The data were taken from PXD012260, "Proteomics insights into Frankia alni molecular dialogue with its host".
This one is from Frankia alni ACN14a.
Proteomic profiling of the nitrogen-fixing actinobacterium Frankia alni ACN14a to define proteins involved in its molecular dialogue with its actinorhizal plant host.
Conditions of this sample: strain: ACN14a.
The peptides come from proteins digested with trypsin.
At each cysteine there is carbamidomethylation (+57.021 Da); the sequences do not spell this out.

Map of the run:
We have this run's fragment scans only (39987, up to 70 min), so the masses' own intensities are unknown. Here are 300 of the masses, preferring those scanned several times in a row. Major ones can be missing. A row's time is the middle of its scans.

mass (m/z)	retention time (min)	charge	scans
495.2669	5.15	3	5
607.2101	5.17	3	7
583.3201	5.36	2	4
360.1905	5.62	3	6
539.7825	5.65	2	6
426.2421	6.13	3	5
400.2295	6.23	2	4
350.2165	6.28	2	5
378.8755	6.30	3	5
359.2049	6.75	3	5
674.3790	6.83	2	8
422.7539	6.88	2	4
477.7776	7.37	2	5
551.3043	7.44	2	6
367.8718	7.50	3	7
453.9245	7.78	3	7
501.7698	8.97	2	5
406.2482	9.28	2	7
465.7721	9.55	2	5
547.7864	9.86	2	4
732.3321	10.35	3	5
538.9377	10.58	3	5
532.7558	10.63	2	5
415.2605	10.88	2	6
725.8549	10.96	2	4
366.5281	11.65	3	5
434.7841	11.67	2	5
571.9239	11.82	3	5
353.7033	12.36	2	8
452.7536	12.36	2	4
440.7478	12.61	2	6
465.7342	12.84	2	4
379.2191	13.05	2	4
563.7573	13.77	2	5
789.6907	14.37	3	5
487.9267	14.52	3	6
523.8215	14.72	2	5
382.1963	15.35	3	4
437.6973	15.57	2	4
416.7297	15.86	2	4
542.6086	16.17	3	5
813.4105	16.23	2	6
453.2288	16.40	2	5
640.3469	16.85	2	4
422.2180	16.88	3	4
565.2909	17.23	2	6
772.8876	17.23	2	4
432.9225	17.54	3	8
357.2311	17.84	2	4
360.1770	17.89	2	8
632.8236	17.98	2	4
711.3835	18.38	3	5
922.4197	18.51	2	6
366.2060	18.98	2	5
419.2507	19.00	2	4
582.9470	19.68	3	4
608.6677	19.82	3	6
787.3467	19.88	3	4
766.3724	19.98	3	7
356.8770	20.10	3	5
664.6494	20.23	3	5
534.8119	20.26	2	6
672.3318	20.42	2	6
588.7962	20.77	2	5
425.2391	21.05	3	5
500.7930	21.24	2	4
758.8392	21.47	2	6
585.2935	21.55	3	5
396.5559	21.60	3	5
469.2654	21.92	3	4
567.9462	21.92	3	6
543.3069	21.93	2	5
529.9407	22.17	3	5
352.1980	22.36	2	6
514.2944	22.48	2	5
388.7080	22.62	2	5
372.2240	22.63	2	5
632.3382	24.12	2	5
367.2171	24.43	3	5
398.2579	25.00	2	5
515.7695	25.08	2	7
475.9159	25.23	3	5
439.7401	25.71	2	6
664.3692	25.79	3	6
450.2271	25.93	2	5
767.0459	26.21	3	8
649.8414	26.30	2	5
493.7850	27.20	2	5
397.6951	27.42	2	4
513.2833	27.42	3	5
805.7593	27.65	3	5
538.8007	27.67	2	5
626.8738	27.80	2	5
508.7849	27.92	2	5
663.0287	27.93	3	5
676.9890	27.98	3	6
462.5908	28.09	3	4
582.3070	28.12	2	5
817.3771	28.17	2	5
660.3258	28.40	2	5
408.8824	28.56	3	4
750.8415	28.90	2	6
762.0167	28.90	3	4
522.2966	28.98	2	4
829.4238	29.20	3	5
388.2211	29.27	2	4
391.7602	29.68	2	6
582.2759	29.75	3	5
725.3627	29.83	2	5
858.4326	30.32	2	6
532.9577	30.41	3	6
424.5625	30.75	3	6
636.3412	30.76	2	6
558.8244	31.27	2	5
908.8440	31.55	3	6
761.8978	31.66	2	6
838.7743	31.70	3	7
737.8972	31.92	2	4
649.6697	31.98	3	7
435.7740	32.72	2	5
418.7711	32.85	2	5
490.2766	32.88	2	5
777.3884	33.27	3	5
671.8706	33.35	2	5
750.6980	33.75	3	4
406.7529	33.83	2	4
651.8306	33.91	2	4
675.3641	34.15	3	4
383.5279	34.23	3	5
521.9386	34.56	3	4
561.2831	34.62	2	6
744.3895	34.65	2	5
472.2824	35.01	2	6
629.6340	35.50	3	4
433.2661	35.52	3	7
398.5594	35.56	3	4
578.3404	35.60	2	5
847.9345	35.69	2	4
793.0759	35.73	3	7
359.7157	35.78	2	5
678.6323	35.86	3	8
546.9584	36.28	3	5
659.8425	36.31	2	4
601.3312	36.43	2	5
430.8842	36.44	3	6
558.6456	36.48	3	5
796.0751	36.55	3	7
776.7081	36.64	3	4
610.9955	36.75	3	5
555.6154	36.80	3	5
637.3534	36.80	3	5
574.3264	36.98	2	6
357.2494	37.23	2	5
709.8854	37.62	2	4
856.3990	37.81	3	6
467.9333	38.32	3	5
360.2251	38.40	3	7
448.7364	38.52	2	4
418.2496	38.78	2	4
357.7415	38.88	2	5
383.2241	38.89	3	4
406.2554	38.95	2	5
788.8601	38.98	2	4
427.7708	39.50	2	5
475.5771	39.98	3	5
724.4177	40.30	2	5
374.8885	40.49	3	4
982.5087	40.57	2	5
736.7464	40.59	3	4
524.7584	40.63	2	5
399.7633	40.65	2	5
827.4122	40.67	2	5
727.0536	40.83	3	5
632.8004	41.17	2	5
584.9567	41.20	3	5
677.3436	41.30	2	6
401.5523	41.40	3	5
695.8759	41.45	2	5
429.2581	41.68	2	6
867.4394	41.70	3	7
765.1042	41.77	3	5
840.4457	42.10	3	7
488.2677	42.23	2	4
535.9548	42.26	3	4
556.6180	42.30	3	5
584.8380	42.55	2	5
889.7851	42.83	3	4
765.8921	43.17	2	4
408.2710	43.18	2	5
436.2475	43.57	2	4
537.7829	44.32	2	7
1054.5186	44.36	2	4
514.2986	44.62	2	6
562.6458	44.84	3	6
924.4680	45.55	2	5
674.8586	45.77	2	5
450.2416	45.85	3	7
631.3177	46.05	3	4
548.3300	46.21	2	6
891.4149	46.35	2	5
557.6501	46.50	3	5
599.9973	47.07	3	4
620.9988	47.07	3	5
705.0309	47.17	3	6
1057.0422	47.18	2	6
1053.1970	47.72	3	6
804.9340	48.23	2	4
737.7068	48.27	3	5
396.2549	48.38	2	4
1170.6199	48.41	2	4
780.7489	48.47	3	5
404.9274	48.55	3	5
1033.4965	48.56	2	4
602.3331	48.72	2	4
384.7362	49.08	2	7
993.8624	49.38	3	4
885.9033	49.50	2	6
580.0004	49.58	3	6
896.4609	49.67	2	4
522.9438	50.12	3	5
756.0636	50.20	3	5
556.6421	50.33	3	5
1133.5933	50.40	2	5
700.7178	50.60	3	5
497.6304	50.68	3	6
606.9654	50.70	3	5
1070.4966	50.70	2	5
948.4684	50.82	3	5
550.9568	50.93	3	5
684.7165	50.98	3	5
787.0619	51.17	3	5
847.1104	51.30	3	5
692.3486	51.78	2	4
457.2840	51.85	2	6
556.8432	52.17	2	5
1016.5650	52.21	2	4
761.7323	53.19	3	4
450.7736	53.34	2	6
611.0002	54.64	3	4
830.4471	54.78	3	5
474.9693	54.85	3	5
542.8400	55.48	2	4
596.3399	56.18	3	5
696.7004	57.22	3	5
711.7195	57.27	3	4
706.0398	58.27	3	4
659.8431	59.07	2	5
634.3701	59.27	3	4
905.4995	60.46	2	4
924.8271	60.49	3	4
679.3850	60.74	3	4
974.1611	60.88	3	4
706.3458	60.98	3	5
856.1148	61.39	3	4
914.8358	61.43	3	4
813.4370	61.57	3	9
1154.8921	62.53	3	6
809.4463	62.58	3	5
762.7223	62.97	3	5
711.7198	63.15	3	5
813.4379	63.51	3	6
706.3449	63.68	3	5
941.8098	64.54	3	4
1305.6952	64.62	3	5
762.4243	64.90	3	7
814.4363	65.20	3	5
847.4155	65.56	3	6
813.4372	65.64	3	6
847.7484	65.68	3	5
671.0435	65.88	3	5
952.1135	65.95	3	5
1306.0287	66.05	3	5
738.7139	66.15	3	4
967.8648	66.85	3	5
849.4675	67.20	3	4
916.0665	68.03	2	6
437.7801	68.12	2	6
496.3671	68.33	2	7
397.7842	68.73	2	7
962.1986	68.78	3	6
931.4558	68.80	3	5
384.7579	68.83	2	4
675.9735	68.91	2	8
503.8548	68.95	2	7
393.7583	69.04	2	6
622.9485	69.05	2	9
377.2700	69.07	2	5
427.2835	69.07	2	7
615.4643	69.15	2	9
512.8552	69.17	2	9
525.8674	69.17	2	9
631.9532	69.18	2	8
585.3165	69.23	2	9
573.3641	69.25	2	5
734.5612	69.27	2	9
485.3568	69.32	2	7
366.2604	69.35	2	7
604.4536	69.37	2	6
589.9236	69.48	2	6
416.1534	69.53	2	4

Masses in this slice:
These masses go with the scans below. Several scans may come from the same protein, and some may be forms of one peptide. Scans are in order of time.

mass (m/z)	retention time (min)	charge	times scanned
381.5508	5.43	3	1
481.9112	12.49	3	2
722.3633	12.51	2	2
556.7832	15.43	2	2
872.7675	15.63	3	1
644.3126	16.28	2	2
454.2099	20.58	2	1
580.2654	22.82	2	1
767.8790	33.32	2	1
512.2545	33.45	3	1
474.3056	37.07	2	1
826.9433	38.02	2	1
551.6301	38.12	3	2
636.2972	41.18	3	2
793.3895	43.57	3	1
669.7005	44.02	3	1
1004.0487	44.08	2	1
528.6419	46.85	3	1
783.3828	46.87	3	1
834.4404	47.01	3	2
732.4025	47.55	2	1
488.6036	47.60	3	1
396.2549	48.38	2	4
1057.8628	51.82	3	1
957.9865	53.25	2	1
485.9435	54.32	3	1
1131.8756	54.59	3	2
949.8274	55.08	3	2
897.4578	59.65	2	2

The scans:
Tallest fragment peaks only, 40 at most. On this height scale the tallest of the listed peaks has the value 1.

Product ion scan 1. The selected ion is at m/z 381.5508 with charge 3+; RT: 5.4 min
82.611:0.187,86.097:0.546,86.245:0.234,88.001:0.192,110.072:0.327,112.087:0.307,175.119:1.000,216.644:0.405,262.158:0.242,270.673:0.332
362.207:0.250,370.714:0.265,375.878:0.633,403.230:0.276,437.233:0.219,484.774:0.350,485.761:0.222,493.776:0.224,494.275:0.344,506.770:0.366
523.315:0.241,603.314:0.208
Fragment ions: 175.119 y1; 403.230 y3; 603.314 y5; 437.233 y7++; 270.673 b4++; 370.714 b6++; 484.774 b8++; 506.770 y8-NH3++; 523.315 b4-NH3; 262.158 b4-NH3++; 375.878 parent-NH3+++; 86.097 L/I immonium; 112.087 R-NH3 immonium
Likeliest peptide: LRNRAEVER
Estimated confidence: 0.95

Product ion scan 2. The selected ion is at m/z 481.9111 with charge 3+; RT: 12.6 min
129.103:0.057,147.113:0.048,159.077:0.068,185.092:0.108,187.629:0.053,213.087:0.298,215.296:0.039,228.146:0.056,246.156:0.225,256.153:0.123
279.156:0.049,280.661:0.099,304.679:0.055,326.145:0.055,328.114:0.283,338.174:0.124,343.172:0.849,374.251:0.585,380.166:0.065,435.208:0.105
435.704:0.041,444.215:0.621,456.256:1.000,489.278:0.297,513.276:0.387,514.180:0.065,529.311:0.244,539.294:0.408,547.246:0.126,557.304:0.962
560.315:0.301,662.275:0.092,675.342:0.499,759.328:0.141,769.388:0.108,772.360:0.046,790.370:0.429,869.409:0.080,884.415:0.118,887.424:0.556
Fragment ions: 147.113 y1; 374.251 y3; 187.629 y3++; 489.278 y4; 560.315 y5; 280.661 y5++; 675.342 y6; 338.174 y6++; 790.370 y7; 887.424 y8; 444.215 y8++; 228.146 b2; 343.172 b3; 456.256 b4; 557.304 b5; 279.156 b5++; 769.388 b7; 884.415 b8; 129.103 y1-H2O; 772.360 y7-H2O; 869.409 y8-H2O; 435.208 y8-H2O++; 435.704 y8-NH3++; 326.145 b3-NH3; 539.294 b5-H2O; 529.311 a5; 185.092 PD-CO internal; 213.087 PD internal; 328.114 PDD internal; 514.180 PDDAD internal
Likeliest peptide: RADLTPDDADARK
Estimated confidence: 0.99

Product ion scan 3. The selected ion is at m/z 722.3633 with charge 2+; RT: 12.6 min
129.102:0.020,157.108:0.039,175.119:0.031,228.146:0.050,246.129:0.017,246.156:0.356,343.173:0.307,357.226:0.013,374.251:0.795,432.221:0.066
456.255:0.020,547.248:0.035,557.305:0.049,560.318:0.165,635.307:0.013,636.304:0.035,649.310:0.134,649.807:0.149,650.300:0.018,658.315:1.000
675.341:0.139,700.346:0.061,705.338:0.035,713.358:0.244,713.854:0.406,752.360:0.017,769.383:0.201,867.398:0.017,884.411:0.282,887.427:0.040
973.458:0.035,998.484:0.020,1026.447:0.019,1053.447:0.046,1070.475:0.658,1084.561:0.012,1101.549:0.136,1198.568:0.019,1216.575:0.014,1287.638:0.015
Same neutral mass as scan 2, in a different charge state and at about the same time. The peaks in common include scan 2's b4, b5, b7, b8, y3, y5, y6 and y8.
Fragment ions: 374.251 y3; 560.318 y5; 675.341 y6; 887.427 y8; 1101.549 y10; 1216.575 y11; 228.146 b2; 343.173 b3; 456.255 b4; 557.305 b5; 769.383 b7; 884.411 b8; 1070.475 b10; 649.310 b12++; 129.102 y1-H2O; 357.226 y3-NH3; 658.315 y6-NH3; 1198.568 y11-H2O; 635.307 y12-H2O++; 752.360 b7-NH3; 1053.447 b10-NH3; 713.358 parent-H2O++; 713.854 parent-NH3++; 649.807 b12++ isotope
Likeliest peptide: RADLTPDDADARK
Estimated confidence: 0.99

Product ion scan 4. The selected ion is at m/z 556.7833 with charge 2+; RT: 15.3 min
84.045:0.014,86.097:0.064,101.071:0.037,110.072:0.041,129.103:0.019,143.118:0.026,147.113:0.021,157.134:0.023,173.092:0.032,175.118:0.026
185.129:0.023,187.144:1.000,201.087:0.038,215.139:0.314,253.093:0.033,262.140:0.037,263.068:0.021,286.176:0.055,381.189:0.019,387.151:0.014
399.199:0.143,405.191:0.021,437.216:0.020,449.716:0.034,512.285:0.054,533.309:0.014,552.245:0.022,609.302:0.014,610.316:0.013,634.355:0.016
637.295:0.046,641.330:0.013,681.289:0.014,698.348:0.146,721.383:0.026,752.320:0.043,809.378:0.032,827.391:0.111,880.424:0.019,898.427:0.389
Fragment ions: 147.113 y1; 262.140 y2; 399.199 y3; 512.285 y4; 641.330 y5; 698.348 y6; 827.391 y7; 898.427 y8; 449.716 y8++; 215.139 b2; 286.176 b3; 129.103 y1-H2O; 381.189 y3-H2O; 809.378 y7-H2O; 405.191 y7-H2O++; 880.424 y8-H2O; 187.144 a2; 157.134 LA-CO internal; 173.092 AE-CO internal; 185.129 LA internal; 201.087 AE internal; 253.093 HD internal; 387.151 AEGE internal; 437.216 GEIH internal; 84.045 E-H2O immonium; 86.097 L/I immonium; 110.072 H immonium
Likeliest peptide: TLAEGEIHDK
Estimated confidence: 0.99

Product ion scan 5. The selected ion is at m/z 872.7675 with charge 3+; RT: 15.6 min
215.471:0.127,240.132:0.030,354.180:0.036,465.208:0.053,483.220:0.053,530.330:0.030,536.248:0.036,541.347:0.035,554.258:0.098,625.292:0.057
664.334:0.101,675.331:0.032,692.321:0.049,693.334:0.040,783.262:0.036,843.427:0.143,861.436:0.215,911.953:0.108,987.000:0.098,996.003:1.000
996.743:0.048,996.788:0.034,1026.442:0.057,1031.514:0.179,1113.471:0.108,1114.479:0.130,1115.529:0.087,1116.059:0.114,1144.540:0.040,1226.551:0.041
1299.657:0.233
Fragment ions: 675.331 y7; 843.427 y9; 1299.657 y14; 861.436 y18++; 911.953 y19++; 996.003 y21++; 1031.514 y22++; 483.220 b6; 554.258 b7; 625.292 b8; 987.000 y21-H2O++; 465.208 b6-H2O; 536.248 b7-H2O; 240.132 PAA internal
Likeliest peptide: AAEGGPAAPATPTSHPGSSKPAPSTGSAR with an M+1 precursor
Estimated confidence: 0.90

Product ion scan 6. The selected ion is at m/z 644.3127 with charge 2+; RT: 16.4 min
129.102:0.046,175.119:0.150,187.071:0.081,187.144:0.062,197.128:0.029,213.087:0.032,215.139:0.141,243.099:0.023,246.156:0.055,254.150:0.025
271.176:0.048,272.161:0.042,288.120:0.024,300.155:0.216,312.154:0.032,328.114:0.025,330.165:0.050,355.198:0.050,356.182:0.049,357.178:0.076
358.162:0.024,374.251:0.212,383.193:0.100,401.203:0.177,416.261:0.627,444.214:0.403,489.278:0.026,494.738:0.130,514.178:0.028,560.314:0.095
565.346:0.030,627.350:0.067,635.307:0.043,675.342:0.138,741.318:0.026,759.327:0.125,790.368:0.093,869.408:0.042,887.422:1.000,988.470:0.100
Against scan 2, the neutral mass is about 156.10 Da lighter. The peaks in common include scan 2's y3, y4, y5, y6, y7, y8 and y8++. Moved by the same mass: that scan's b3 to 187.071 (b2 here), b4 to 300.155 (b3 here), b5 to 401.203 (b4 here).
Fragment ions: 374.251 y3; 489.278 y4; 560.314 y5; 675.342 y6; 790.368 y7; 887.422 y8; 444.214 y8++; 988.470 y9; 494.738 y9++; 187.071 b2; 300.155 b3; 401.203 b4; 129.102 y1-H2O; 869.408 y8-H2O; 383.193 b4-H2O; 272.161 a3; 635.307 parent-H2O++; 187.144 LT-CO internal; 197.128 LT-H2O internal; 213.087 PD internal; 215.139 LT internal; 312.154 DLT-H2O internal; 328.114 PDD internal; 330.165 DLT internal; 514.178 PDDAD internal
Likeliest peptide: ADLTPDDADARK
Estimated confidence: 0.99

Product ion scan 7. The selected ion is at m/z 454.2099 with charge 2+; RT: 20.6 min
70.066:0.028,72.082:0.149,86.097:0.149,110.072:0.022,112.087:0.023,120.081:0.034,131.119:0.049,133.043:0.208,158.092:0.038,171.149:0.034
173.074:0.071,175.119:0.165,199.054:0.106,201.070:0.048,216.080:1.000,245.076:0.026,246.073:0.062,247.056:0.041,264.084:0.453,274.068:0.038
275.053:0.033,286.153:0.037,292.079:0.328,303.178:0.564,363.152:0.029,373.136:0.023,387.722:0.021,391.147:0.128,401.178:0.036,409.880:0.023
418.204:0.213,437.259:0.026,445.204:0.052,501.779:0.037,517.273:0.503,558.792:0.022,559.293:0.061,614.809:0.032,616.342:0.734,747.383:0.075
Fragment ions: 175.119 y1; 303.178 y3; 418.204 y4; 517.273 y5; 616.342 y6; 747.383 y7; 292.079 b2; 391.147 b3; 158.092 y1-NH3; 286.153 y3-NH3; 401.178 y4-NH3; 274.068 b2-H2O; 373.136 b3-H2O; 133.043 a1; 264.084 a2; 363.152 a3; 445.204 parent-H2O++; 72.082 V immonium; 112.087 R-NH3 immonium
Likeliest peptide: CMVVDGAR
Estimated confidence: 0.99

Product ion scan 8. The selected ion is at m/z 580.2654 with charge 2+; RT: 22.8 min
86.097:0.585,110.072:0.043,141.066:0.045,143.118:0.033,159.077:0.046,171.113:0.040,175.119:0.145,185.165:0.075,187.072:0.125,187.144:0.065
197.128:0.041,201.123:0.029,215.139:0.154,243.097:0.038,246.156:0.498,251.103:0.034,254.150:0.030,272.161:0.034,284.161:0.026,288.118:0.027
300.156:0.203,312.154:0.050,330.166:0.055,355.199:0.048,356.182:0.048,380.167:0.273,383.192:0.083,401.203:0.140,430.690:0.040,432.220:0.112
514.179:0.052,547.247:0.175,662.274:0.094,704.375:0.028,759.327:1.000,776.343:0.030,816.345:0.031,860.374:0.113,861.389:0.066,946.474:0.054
Compared with scan 6, this peptide measures about 128.09 Da lighter. Shared peaks include scan 6's b2, b3 and b4. Moved by the same mass: that scan's y3 to 246.156 (y2 here), y5 to 432.220 (y4 here), y6 to 547.247 (y5 here), y7 to 662.274 (y6 here), y8 to 759.327 (y7 here).
Fragment ions: 175.119 y1; 246.156 y2; 432.220 y4; 547.247 y5; 662.274 y6; 759.327 y7; 380.167 y7++; 860.374 y8; 430.690 y8++; 187.072 b2; 300.156 b3; 401.203 b4; 383.192 b4-H2O; 159.077 a2; 272.161 a3; 187.144 LT-CO internal; 197.128 LT-H2O internal; 215.139 LT internal; 312.154 DLT-H2O internal; 330.166 DLT internal; 514.179 PDDAD internal; 86.097 L/I immonium
Likeliest peptide: ADLTPDDADAR
Estimated confidence: 0.99

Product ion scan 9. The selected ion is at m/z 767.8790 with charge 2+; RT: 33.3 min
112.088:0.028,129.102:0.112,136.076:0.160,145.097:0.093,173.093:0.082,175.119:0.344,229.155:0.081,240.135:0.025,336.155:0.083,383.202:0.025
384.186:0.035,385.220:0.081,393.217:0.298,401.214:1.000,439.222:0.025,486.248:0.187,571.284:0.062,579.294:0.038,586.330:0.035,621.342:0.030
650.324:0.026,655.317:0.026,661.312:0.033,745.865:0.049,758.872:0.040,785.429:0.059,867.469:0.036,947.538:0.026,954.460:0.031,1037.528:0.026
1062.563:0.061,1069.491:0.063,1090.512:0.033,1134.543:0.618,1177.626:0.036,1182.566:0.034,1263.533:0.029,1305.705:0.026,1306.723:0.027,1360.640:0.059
Fragment ions: 175.119 y1; 401.214 y3; 785.429 y6; 393.217 y6++; 486.248 y8++; 173.093 b2; 336.155 b3; 1134.543 b10; 1360.640 b12; 383.202 y3-H2O; 384.186 y3-NH3; 655.317 y5-NH3; 954.460 y8-NH3; 1069.491 y9-NH3; 1182.566 y10-NH3; 145.097 a2; 758.872 parent-H2O++; 385.220 DIR internal; 112.088 R-NH3 immonium; 136.076 Y immonium
Likeliest peptide: TAYLDADIRDPER
Estimated confidence: 0.50
Competing matches: TAYLDADLRDPER (0.50)
Leucine and isoleucine cannot be told apart here.

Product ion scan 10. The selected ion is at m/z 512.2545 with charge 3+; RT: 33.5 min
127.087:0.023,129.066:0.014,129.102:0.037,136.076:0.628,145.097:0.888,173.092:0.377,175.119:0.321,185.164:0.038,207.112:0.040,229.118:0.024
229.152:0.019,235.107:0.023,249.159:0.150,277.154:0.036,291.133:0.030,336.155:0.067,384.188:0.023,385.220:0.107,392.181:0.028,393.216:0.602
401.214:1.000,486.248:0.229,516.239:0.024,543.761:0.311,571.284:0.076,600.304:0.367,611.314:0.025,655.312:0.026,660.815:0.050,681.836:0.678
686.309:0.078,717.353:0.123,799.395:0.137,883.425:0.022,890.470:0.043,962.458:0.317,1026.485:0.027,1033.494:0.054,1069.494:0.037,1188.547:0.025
Fragment ions: 175.119 y1; 401.214 y3; 516.239 y4; 393.216 y6++; 486.248 y8++; 543.761 y9++; 600.304 y10++; 681.836 y11++; 717.353 y12++; 173.092 b2; 336.155 b3; 384.188 y3-NH3; 655.312 y5-NH3; 883.425 y7-NH3; 1069.494 y9-NH3; 145.097 a2; 207.112 AY-CO internal; 229.118 LD internal; 235.107 AY internal; 249.159 YL-CO internal; 277.154 YL internal; 385.220 DIR internal; 392.181 YLD internal; 136.076 Y immonium
Likeliest peptide: TAYLDADIRDPER
Estimated confidence: 0.50
Competing matches: TAYLDADLRDPER (0.50)
Leucine and isoleucine cannot be told apart here.

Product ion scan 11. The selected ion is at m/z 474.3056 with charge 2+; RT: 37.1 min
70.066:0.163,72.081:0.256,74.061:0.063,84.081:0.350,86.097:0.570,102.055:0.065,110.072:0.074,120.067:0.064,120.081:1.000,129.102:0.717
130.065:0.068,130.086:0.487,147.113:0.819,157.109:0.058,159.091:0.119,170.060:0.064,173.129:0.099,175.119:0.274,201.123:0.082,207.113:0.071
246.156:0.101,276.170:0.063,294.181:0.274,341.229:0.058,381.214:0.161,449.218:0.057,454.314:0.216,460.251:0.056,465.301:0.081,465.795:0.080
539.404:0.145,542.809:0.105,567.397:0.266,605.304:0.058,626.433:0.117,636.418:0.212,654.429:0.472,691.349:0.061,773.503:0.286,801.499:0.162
Fragment ions: 147.113 y1; 294.181 y2; 381.214 y3; 341.229 b3; 454.314 b4; 567.397 b5; 654.429 b6; 801.499 b7; 129.102 y1-H2O; 130.086 y1-NH3; 276.170 y2-H2O; 636.418 b6-H2O; 539.404 a5; 626.433 a6; 773.503 a7; 465.301 parent-H2O++; 465.795 parent-NH3++; 173.129 LS-CO internal; 201.123 LS internal; 84.081 K-NH3 immonium; 86.097 L/I immonium; 120.081 F immonium
Likeliest peptide: RAILLSFK
Estimated confidence: 0.99

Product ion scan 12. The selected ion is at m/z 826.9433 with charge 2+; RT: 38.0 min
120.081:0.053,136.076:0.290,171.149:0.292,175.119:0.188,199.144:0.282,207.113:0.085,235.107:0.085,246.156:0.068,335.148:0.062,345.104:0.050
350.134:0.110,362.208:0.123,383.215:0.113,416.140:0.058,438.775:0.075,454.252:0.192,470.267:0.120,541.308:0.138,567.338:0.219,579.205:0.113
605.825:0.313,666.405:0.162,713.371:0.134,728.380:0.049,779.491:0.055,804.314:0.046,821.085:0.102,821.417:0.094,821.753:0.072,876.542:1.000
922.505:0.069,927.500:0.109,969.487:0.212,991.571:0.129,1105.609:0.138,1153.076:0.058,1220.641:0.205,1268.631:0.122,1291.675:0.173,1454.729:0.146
Fragment ions: 175.119 y1; 246.156 y2; 383.215 y3; 454.252 y4; 567.338 y5; 666.405 y6; 779.491 y7; 876.542 y8; 438.775 y8++; 991.571 y9; 1105.609 y10; 1220.641 y11; 1291.675 y12; 1454.729 y13; 199.144 b2; 362.208 b3; 171.149 a2; 207.113 YA-CO internal; 235.107 YA internal; 345.104 DND internal; 350.134 YAD internal; 416.140 ADND internal; 136.076 Y immonium
Likeliest peptide: VVYADNDPIVLAHAR
Estimated confidence: 0.99

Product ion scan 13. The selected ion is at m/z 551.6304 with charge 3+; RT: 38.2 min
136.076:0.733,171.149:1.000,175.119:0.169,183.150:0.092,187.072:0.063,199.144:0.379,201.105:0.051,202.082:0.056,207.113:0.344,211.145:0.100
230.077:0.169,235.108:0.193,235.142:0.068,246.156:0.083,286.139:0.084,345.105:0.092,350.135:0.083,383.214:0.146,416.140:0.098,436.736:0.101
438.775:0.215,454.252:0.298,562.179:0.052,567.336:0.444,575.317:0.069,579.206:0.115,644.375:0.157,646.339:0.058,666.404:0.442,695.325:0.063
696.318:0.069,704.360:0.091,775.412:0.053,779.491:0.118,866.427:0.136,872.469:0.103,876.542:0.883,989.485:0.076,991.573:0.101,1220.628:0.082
The same neutral mass as scan 12, in a different charge state and at about the same time. Shared peaks include scan 12's y4, y5, y6, y7, y8, y8++, y9 and y11.
Fragment ions: 175.119 y1; 246.156 y2; 383.214 y3; 454.252 y4; 567.336 y5; 666.404 y6; 779.491 y7; 876.542 y8; 438.775 y8++; 991.573 y9; 1220.628 y11; 646.339 y12++; 199.144 b2; 704.360 b13++; 171.149 a2; 183.150 PI-CO internal; 187.072 AD internal; 202.082 DN-CO internal; 207.113 YA-CO internal; 211.145 PI internal; 230.077 DN internal; 235.108 YA internal; 345.105 DND internal; 350.135 YAD internal; 416.140 ADND internal; 136.076 Y immonium
Likeliest peptide: VVYADNDPIVLAHAR
Estimated confidence: 0.99

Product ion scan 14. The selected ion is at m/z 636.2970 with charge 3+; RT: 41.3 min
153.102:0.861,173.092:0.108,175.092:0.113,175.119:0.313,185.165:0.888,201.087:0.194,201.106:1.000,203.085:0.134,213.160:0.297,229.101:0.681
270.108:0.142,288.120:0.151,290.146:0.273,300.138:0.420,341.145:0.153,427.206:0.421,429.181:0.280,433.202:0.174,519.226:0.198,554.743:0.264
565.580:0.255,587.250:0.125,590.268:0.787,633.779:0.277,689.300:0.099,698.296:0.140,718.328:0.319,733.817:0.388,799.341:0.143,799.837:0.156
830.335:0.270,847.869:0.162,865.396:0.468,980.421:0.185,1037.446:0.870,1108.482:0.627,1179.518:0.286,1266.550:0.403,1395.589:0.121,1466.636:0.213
Fragment ions: 175.119 y1; 290.146 y2; 427.206 y3; 590.268 y4; 718.328 y5; 865.396 y6; 433.202 y6++; 980.421 y7; 1037.446 y8; 519.226 y8++; 1108.482 y9; 554.743 y9++; 1179.518 y10; 1266.550 y11; 633.779 y11++; 1395.589 y12; 698.296 y12++; 1466.636 y13; 733.817 y13++; 799.341 y14++; 847.869 y15++; 565.580 y15+++; 213.160 b2; 689.300 y12-H2O++; 185.165 a2; 173.092 AE-CO internal; 175.092 MA-CO internal; 201.087 AE internal; 201.106 PM-CO internal; 203.085 MA internal; 229.101 PM internal; 270.108 AES-H2O internal; 288.120 AES internal; 300.138 PMA internal; 429.181 PMAE internal; 587.250 PMAESA internal; 799.837 y14++ isotope
Likeliest peptide: VLPMAESAAGDFQYHDR
Estimated confidence: 0.99

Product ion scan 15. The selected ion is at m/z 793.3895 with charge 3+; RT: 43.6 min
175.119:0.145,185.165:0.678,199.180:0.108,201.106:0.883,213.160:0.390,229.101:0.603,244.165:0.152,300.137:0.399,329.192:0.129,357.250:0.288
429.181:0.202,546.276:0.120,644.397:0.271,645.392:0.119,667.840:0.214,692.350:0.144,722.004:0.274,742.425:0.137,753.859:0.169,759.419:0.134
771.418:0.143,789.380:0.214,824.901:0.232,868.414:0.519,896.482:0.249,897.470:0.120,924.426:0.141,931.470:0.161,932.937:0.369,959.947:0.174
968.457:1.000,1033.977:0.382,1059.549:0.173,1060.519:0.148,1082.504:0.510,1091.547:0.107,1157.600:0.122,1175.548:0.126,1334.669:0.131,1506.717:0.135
Fragment ions: 357.250 y3; 644.397 y5; 759.419 y6; 896.482 y7; 1059.549 y8; 1334.669 y10; 667.840 y10++; 1506.717 y12; 753.859 y12++; 789.380 y13++; 824.901 y14++; 868.414 y15++; 932.937 y16++; 968.457 y17++; 1033.977 y18++; 1082.504 y19++; 722.004 y19+++; 213.160 b2; 924.426 y16-NH3++; 959.947 y17-NH3++; 185.165 a2; 201.106 PM-CO internal; 229.101 PM internal; 300.137 PMA internal; 429.181 PMAE internal
Likeliest peptide: VLPMAESAAGDFQYHDRMPLK with an M+2 precursor
Estimated confidence: 0.99

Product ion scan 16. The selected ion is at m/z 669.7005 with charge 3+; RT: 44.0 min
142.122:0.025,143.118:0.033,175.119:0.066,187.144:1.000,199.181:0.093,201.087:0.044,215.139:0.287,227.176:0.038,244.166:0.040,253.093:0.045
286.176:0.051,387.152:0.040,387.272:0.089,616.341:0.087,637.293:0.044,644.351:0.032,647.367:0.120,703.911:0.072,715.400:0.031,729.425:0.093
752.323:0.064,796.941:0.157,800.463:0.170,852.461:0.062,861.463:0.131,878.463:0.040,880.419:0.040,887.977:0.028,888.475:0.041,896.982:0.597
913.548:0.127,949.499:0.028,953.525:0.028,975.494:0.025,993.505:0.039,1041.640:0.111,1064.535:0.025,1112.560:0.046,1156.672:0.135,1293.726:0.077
Compared with scan 4, this peptide measures about 894.53 Da heavier. Recurring here: scan 4's b2 and b3. Moved by the same mass, divided by the ion's charge: that scan's y1 to 1041.640 (y9 here), y2 to 1156.672 (y10 here), y3 to 1293.726 (y11 here), y8++ to 896.982 (y16++ here).
Fragment ions: 175.119 y1; 387.272 y3; 616.341 y5; 729.425 y6; 800.463 y7; 913.548 y8; 1041.640 y9; 1156.672 y10; 1293.726 y11; 647.367 y11++; 703.911 y12++; 796.941 y14++; 861.463 y15++; 896.982 y16++; 953.525 y17++; 215.139 b2; 286.176 b3; 852.461 y15-H2O++; 887.977 y16-H2O++; 888.475 y16-NH3++; 187.144 a2; 201.087 AE internal; 253.093 HD internal; 387.152 AEGE internal
Likeliest peptide: TLAEGEIHDKLALNDVLR
Estimated confidence: 0.99
Likely also present: LIYAYAEATVPK (2+), giving 227.176 b2; 244.166 y2; 715.400 y7; 878.463 y8; 949.499 y9; 1112.560 y10

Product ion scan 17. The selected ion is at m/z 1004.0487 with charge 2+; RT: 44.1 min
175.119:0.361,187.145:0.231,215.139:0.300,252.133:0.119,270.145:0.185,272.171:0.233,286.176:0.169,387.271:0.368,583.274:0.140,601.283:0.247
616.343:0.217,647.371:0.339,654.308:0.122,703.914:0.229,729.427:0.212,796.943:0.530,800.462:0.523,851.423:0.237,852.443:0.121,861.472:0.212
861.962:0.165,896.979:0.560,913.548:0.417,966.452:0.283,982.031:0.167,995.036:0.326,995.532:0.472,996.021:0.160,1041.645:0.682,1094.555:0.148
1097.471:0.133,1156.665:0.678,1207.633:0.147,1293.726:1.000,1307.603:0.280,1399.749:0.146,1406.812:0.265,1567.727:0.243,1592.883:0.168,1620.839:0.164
Same neutral mass as scan 16, at another charge and at about the same time. Recurring here: scan 16's y9, y10, y11, y11++, y12++, y14++, y15++ and y16++.
Fragment ions: 175.119 y1; 387.271 y3; 616.343 y5; 729.427 y6; 800.462 y7; 913.548 y8; 1041.645 y9; 1156.665 y10; 1293.726 y11; 647.371 y11++; 1406.812 y12; 703.914 y12++; 1592.883 y14; 796.943 y14++; 861.472 y15++; 896.979 y16++; 215.139 b2; 286.176 b3; 601.283 b6; 851.423 b8; 966.452 b9; 1094.555 b10; 1207.633 b11; 1620.839 b15; 583.274 b6-H2O; 187.145 a2; 995.036 parent-H2O++; 995.532 parent-NH3++
Likeliest peptide: TLAEGEIHDKLALNDVLR
Estimated confidence: 0.99

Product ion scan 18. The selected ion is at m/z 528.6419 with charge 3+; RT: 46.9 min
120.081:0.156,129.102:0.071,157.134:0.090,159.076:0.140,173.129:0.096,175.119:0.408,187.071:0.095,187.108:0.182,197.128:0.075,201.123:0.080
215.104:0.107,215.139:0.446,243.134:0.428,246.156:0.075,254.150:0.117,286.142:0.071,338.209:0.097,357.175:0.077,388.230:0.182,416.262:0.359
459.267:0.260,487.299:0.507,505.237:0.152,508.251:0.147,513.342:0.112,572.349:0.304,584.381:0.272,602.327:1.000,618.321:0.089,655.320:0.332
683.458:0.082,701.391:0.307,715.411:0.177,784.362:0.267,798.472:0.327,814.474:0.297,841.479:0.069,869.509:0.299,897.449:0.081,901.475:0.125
Fragment ions: 175.119 y1; 246.156 y2; 416.262 y4; 487.299 y5; 602.327 y6; 715.411 y7; 901.475 y9; 513.342 b5; 584.381 b6; 798.472 b8; 869.509 b9; 159.076 DA-CO internal; 187.071 DA internal; 187.108 VD-CO internal; 197.128 TI-H2O internal; 215.104 VD internal; 215.139 TI internal; 286.142 AVD internal; 357.175 AAVD internal
Likeliest peptide: KTIVAAVDAIDAGIAR
Estimated confidence: 0.99

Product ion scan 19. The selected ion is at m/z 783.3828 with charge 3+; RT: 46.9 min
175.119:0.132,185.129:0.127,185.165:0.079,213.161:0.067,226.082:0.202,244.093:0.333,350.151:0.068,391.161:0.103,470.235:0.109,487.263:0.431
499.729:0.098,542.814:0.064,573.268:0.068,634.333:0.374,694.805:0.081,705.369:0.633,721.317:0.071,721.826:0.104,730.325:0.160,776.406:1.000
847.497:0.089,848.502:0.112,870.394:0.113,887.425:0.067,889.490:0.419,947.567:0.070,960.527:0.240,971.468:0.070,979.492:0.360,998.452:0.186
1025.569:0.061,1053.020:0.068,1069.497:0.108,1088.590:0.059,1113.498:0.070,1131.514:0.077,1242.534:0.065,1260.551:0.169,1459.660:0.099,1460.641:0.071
Fragment ions: 175.119 y1; 487.263 y4; 634.333 y5; 705.369 y6; 776.406 y7; 889.490 y8; 960.527 y9; 1088.590 y10; 979.492 y18++; 1053.020 y19++; 244.093 b2; 391.161 b3; 1131.514 b10; 1260.551 b11; 694.805 b12++; 730.325 b13++; 470.235 y4-NH3; 226.082 b2-H2O; 1113.498 b10-H2O; 1242.534 b11-H2O; 721.317 b13-H2O++; 185.129 AI internal
Likeliest peptide: ENFPADRETAEQAIAAFPNTR
Estimated confidence: 0.99

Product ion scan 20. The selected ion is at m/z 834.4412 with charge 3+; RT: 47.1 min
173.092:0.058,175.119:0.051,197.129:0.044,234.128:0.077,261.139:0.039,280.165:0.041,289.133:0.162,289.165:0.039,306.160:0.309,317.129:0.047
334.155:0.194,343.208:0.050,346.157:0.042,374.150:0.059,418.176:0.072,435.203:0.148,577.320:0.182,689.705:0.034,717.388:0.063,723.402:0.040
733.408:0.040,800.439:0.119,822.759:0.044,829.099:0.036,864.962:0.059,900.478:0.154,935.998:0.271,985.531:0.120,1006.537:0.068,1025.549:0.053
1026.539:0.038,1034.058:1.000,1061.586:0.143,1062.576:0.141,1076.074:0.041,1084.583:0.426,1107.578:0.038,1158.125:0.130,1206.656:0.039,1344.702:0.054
Fragment ions: 175.119 y1; 343.208 y3; 577.320 y5; 289.165 y5++; 733.408 y7; 1061.586 y10; 1344.702 y13; 800.439 y15++; 864.962 y16++; 900.478 y17++; 935.998 y18++; 985.531 y19++; 1034.058 y20++; 689.705 y20+++; 1084.583 y21++; 1158.125 y22++; 334.155 b2; 435.203 b3; 1025.549 y20-NH3++; 1076.074 y21-NH3++; 306.160 a2; 197.129 PV internal
Likeliest peptide: WFTPVAAEVRPADLNTGVPHPAR
Estimated confidence: 0.99

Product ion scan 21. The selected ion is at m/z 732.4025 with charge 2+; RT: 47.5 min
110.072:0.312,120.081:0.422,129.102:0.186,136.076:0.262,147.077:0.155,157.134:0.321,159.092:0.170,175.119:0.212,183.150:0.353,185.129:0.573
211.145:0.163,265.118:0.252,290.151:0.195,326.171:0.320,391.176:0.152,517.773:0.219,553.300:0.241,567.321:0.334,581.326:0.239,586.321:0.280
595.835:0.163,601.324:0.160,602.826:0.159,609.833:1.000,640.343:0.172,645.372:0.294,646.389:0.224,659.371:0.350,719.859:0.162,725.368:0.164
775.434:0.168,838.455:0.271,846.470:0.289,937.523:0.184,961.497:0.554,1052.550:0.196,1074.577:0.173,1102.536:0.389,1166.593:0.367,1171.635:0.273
Fragment ions: 147.077 y2; 725.368 y7; 838.455 y8; 937.523 y9; 1052.550 y10; 1166.593 y11; 640.343 y12++; 185.129 b2; 581.326 b10++; 609.833 b11++; 659.371 b12++; 517.773 y10-H2O++; 601.324 b11-NH3++; 157.134 a2; 110.072 H immonium
Likeliest peptide: LALNDVLREHGVAG
Estimated confidence: 0.99

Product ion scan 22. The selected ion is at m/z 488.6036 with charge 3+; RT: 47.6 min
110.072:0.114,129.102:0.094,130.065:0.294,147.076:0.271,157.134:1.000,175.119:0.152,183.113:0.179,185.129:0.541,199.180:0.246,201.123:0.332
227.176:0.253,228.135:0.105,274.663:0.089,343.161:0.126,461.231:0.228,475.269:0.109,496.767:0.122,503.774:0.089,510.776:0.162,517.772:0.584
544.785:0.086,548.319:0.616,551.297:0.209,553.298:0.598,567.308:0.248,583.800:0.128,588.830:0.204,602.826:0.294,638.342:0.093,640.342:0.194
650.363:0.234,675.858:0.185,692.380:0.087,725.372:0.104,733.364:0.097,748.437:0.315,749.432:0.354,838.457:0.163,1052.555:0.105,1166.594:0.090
The same neutral mass as scan 21, in a different charge state and at about the same time. The peaks in common include scan 21's b2, y2, y7, y8, y10, y11 and y12++.
Fragment ions: 147.076 y2; 725.372 y7; 838.457 y8; 1052.555 y10; 1166.594 y11; 583.800 y11++; 640.342 y12++; 675.858 y13++; 185.129 b2; 228.135 y3-H2O; 517.772 y10-H2O++; 650.363 b12-H2O++; 157.134 a2; 343.161 LND internal; 110.072 H immonium
Likeliest peptide: LALNDVLREHGVAG
Estimated confidence: 0.99

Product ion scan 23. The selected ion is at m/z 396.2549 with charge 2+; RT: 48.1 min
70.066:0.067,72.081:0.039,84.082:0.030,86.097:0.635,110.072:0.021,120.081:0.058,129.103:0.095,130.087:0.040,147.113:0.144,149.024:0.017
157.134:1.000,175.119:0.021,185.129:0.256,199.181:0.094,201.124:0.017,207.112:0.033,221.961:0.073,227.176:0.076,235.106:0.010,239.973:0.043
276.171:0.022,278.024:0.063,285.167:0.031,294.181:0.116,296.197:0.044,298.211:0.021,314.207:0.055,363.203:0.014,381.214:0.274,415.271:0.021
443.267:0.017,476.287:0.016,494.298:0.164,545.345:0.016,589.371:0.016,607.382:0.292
Against scan 11, the neutral mass is about 156.10 Da lighter. Shared peaks include scan 11's y1, y2 and y3. Shifted by that mass: that scan's b3 to 185.129 (b2 here), b4 to 298.211 (b3 here).
Fragment ions: 147.113 y1; 294.181 y2; 381.214 y3; 494.298 y4; 607.382 y5; 185.129 b2; 298.211 b3; 129.103 y1-H2O; 130.087 y1-NH3; 276.171 y2-H2O; 363.203 y3-H2O; 476.287 y4-H2O; 589.371 y5-H2O; 157.134 a2; 199.181 IL-CO internal; 201.124 LS internal; 207.112 SF-CO internal; 227.176 IL internal; 235.106 SF internal; 296.197 LLS-H2O internal; 314.207 LLS internal; 84.082 K-NH3 immonium; 86.097 L/I immonium; 120.081 F immonium
Likeliest peptide: AILLSFK
Estimated confidence: 0.99

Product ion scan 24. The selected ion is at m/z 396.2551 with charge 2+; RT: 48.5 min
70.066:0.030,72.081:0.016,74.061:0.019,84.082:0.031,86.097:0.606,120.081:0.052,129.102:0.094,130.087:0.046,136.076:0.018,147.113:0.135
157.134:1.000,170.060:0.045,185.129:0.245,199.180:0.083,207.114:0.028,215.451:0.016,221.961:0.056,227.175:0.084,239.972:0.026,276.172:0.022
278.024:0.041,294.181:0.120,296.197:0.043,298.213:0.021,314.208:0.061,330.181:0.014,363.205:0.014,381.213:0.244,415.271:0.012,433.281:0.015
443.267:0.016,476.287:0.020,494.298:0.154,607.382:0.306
Same precursor as scan 23 and at about the same time. Recurring here: that scan's b2, b3, y1, y2, y3, y4 and y5.
Fragment ions: 147.113 y1; 294.181 y2; 381.213 y3; 494.298 y4; 607.382 y5; 185.129 b2; 298.213 b3; 129.102 y1-H2O; 130.087 y1-NH3; 276.172 y2-H2O; 363.205 y3-H2O; 476.287 y4-H2O; 157.134 a2; 199.180 IL-CO internal; 227.175 IL internal; 296.197 LLS-H2O internal; 314.208 LLS internal; 84.082 K-NH3 immonium; 86.097 L/I immonium; 120.081 F immonium
Likeliest peptide: AILLSFK
Estimated confidence: 0.99

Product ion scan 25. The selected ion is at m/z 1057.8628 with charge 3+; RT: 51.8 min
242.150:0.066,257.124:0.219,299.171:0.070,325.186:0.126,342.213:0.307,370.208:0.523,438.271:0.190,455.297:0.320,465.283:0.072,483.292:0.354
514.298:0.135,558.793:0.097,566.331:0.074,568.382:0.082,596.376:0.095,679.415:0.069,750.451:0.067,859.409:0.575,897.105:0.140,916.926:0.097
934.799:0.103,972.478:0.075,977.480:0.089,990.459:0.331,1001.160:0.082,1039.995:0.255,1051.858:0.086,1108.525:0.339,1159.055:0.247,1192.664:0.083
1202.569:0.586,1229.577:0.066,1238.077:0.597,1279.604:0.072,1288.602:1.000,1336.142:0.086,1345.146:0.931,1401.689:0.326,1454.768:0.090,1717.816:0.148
Fragment ions: 514.298 y4; 558.793 y9++; 1717.816 y15; 859.409 y15++; 916.926 y16++; 990.459 y17++; 1039.995 y18++; 1108.525 y19++; 1159.055 y20++; 1202.569 y21++; 1238.077 y22++; 1288.602 y23++; 1345.146 y24++; 1401.689 y25++; 977.480 y27+++; 1001.160 y28+++; 242.150 b3; 299.171 b4; 370.208 b5; 483.292 b6; 596.376 b7; 1192.664 b13; 1454.768 b15; 1229.577 y22-NH3++; 1279.604 y23-H2O++; 1336.142 y24-H2O++; 465.283 b6-H2O; 679.415 b8-H2O; 750.451 b9-H2O; 342.213 a5; 455.297 a6; 568.382 a7; 1051.858 parent-H2O+++; 257.124 GAGA internal
Likeliest peptide: LGAGAILTASTHVFDANTGEEYPRGEIPER
Estimated confidence: 0.99

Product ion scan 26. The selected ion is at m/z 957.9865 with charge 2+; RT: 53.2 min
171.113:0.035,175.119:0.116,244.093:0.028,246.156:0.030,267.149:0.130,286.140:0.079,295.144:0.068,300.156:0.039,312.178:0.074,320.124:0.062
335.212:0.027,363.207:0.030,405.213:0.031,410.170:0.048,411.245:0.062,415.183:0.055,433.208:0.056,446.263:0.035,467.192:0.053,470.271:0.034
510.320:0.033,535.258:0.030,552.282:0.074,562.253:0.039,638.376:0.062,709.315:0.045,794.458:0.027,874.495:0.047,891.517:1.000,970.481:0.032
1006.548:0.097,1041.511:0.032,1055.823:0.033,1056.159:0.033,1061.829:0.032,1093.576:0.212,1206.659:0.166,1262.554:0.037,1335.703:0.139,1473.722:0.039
Fragment ions: 175.119 y1; 312.178 y2; 411.245 y3; 510.320 y4; 638.376 y5; 794.458 y7; 891.517 y8; 446.263 y8++; 1006.548 y9; 1093.576 y10; 1206.659 y11; 1335.703 y12; 295.144 b2; 410.170 b3; 467.192 b4; 709.315 b6; 874.495 y8-NH3; 267.149 a2; 171.113 GL internal; 286.140 DGL internal; 300.156 GLE internal; 320.124 FDG internal; 415.183 DGLE internal; 433.208 FDGL internal
Likeliest peptide: FFDGLELSDPGVQVVHR
Estimated confidence: 0.99

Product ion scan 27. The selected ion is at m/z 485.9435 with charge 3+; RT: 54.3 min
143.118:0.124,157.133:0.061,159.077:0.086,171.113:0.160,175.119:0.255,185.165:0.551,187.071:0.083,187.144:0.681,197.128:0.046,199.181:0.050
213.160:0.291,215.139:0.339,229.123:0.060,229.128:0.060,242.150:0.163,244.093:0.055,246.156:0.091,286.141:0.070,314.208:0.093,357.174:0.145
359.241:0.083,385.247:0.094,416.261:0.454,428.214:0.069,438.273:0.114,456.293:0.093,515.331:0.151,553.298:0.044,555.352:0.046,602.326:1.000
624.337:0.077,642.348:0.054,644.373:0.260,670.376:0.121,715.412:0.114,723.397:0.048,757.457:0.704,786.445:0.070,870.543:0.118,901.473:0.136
Relative to scan 18, the neutral mass is about 128.10 Da lighter. The peaks in common include scan 18's y1, y2, y4, y6, y7 and y9. Moved by the same mass: scan 18's b5 to 385.247 (b4 here), b8 to 670.376 (b7 here).
Fragment ions: 175.119 y1; 246.156 y2; 359.241 y3; 416.261 y4; 602.326 y6; 715.412 y7; 786.445 y8; 901.473 y9; 215.139 b2; 314.208 b3; 385.247 b4; 555.352 b6; 670.376 b7; 229.128 y2-NH3; 197.128 b2-H2O; 438.273 b5-H2O; 723.397 b8-H2O; 187.144 a2; 143.118 VA-CO internal; 159.077 DA-CO internal; 171.113 VA internal; 187.071 DA internal; 242.150 VAA internal; 244.093 DAG internal; 286.141 AVD internal; 357.174 AAVD internal
Likeliest peptide: TIVAAVDAIDAGIAR
Estimated confidence: 0.99
Likely also present: VLLENLLR (2+), giving 213.160 b2; 515.331 y4; 644.373 y5; 757.457 y6; 870.543 y7

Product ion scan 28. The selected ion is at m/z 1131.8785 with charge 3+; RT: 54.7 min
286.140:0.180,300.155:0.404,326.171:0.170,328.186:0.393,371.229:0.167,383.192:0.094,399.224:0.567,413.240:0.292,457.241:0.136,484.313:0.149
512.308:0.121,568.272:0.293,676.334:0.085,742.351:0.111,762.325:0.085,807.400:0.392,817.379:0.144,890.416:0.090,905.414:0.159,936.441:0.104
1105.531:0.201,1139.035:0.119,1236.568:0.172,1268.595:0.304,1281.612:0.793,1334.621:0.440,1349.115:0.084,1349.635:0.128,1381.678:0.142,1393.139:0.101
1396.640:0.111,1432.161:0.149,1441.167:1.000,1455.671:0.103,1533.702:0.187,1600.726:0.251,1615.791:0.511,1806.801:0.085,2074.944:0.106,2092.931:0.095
Fragment ions: 568.272 y4; 807.400 y7; 936.441 y8; 1281.612 y11; 1396.640 y12; 1533.702 y13; 1806.801 y16; 2092.931 y19; 1139.035 y21++; 1349.115 y25++; 1441.167 y27++; 328.186 b3; 399.224 b4; 512.308 b5; 1268.595 y23-NH3++; 1432.161 y27-H2O++; 371.229 a4; 484.313 a5; 286.140 VDA internal; 300.155 DAL internal
Likeliest peptide: LVDALPSGSYLALTNATGDHDPTFEPAAETYR with an M+1 precursor
Estimated confidence: 0.90

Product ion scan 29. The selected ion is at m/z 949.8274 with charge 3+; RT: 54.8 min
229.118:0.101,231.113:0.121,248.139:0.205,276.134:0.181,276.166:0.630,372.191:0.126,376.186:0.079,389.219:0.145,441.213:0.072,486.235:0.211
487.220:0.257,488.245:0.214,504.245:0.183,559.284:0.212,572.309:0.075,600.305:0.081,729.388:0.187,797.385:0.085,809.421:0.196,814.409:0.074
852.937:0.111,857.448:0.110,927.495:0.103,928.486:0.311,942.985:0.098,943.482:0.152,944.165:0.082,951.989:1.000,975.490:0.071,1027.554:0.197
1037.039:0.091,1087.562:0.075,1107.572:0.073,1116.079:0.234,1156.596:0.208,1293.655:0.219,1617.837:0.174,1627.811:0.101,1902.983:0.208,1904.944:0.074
Fragment ions: 276.166 y2; 488.245 y4; 559.284 y5; 729.388 y7; 857.448 y8; 928.486 y9; 1027.554 y10; 1156.596 y11; 1293.655 y12; 1617.837 y15; 809.421 y15++; 852.937 y16++; 1902.983 y18; 951.989 y18++; 1037.039 y20++; 1087.562 y21++; 1116.079 y22++; 276.134 b2; 389.219 b3; 504.245 b4; 942.985 y18-H2O++; 943.482 y18-NH3++; 372.191 b3-NH3; 486.235 b4-H2O; 487.220 b4-NH3; 600.305 b5-NH3; 814.409 b8-H2O; 927.495 b9-H2O; 248.139 a2; 229.118 LD internal; 376.186 FLD internal
Likeliest peptide: QFLDIGTGIPTSPNLHEVAQGIAPDTR
Estimated confidence: 0.55
Competing matches: QFLDIGTGIPTSPNLHEVAQAVAPDTR (0.40)
Different peptides fit this precursor.

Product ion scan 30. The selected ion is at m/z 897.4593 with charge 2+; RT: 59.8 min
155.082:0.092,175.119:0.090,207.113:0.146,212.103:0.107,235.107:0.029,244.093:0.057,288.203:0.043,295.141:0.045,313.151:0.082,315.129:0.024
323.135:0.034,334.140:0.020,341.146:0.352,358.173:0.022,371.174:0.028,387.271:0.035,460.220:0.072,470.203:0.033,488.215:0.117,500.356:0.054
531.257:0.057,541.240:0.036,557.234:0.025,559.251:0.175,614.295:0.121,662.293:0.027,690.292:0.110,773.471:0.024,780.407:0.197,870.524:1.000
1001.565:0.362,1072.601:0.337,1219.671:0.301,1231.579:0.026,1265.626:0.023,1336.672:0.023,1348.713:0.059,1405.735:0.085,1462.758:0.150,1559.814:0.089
Fragment ions: 175.119 y1; 288.203 y2; 387.271 y3; 500.356 y4; 773.471 y6; 870.524 y7; 1001.565 y8; 1072.601 y9; 1219.671 y10; 1348.713 y11; 1405.735 y12; 1462.758 y13; 1559.814 y14; 780.407 y14++; 235.107 b2; 371.174 b4-H2O; 557.234 b6-H2O; 207.113 a2; 155.082 PG internal; 212.103 PGG internal; 244.093 GGE internal; 334.140 GEF internal; 341.146 PGGE internal; 488.215 PGGEF internal; 559.251 PGGEFA internal
Likeliest peptide: SFPGGEFAMPCILVLR
Estimated confidence: 0.99

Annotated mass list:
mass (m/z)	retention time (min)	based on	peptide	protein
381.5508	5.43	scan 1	LRNRAEVER	Methyltransferase (Q0RTM4)
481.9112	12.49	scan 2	RADLTPDDADARK	dapD
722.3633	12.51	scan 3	RADLTPDDADARK	dapD
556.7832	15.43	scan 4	TLAEGEIHDK	dapD
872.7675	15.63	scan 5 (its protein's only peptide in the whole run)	AAEGGPAAPATPTSHPGSSKPAPSTGSAR with an M+1 precursor	MinD-like ATPase involved in chromosome partitioning or flagellar assembly (Q0RUL6) (rests on one peptide)
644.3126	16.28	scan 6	ADLTPDDADARK	dapD
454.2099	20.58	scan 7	CMVVDGAR	dapD
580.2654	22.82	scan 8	ADLTPDDADAR	dapD
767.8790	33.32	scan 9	TAYLDADIRDPER (I or L uncertain)	Methyltransferase (Q0RTM4)
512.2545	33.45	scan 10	TAYLDADIRDPER (I or L uncertain)	Methyltransferase (Q0RTM4)
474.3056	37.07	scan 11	RAILLSFK	dapD
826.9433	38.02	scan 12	VVYADNDPIVLAHAR	Methyltransferase (Q0RTM4)
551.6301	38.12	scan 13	VVYADNDPIVLAHAR	Methyltransferase (Q0RTM4)
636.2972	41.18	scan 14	VLPMAESAAGDFQYHDR	dapD
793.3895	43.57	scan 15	VLPMAESAAGDFQYHDRMPLK with an M+2 precursor	dapD
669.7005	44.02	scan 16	TLAEGEIHDKLALNDVLR	dapD
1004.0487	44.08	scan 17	TLAEGEIHDKLALNDVLR	dapD
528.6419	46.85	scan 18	KTIVAAVDAIDAGIAR	dapD
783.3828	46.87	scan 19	ENFPADRETAEQAIAAFPNTR	Methyltransferase (Q0RTM4)
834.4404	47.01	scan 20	WFTPVAAEVRPADLNTGVPHPAR	Methyltransferase (Q0RTM4)
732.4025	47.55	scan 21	LALNDVLREHGVAG	dapD
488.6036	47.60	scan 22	LALNDVLREHGVAG	dapD
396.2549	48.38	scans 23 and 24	AILLSFK	dapD
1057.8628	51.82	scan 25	LGAGAILTASTHVFDANTGEEYPRGEIPER	dapD
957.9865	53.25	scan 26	FFDGLELSDPGVQVVHR	Methyltransferase (Q0RTM4)
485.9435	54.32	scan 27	TIVAAVDAIDAGIAR	dapD
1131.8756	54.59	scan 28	LVDALPSGSYLALTNATGDHDPTFEPAAETYR with an M+1 precursor	Methyltransferase (Q0RTM4)
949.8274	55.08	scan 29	QFLDIGTGIPTSPNLHEVAQGIAPDTR (uncertain)	Methyltransferase (Q0RTM4), if the peptide is right
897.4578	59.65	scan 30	SFPGGEFAMPCILVLR	dapD

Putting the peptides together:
- Scans 1, 9, 10, 12, 13, 19, 20, 26 and 28: 7 peptides of Methyltransferase (FRAAL0399, Q0RTM4). These scans cover residues 26-48, 58-78, 130-144, 155-167, 208-239 and 247-272 of its 297 residues. Scan 29 may belong here too.
- Scans 2, 3, 4, 6, 7, 8, 11, 14, 15, 16, 17, 18, 21, 22, 23, 24, 25, 27 and 30: 15 peptides of 2,3,4,5-tetrahydropyridine-2-carboxylate N-succinyltransferase (dapD, Q0RCS7). These scans cover residues 23-50, 68-96, 187-194, 201-230 and 241-280 of its 280 residues.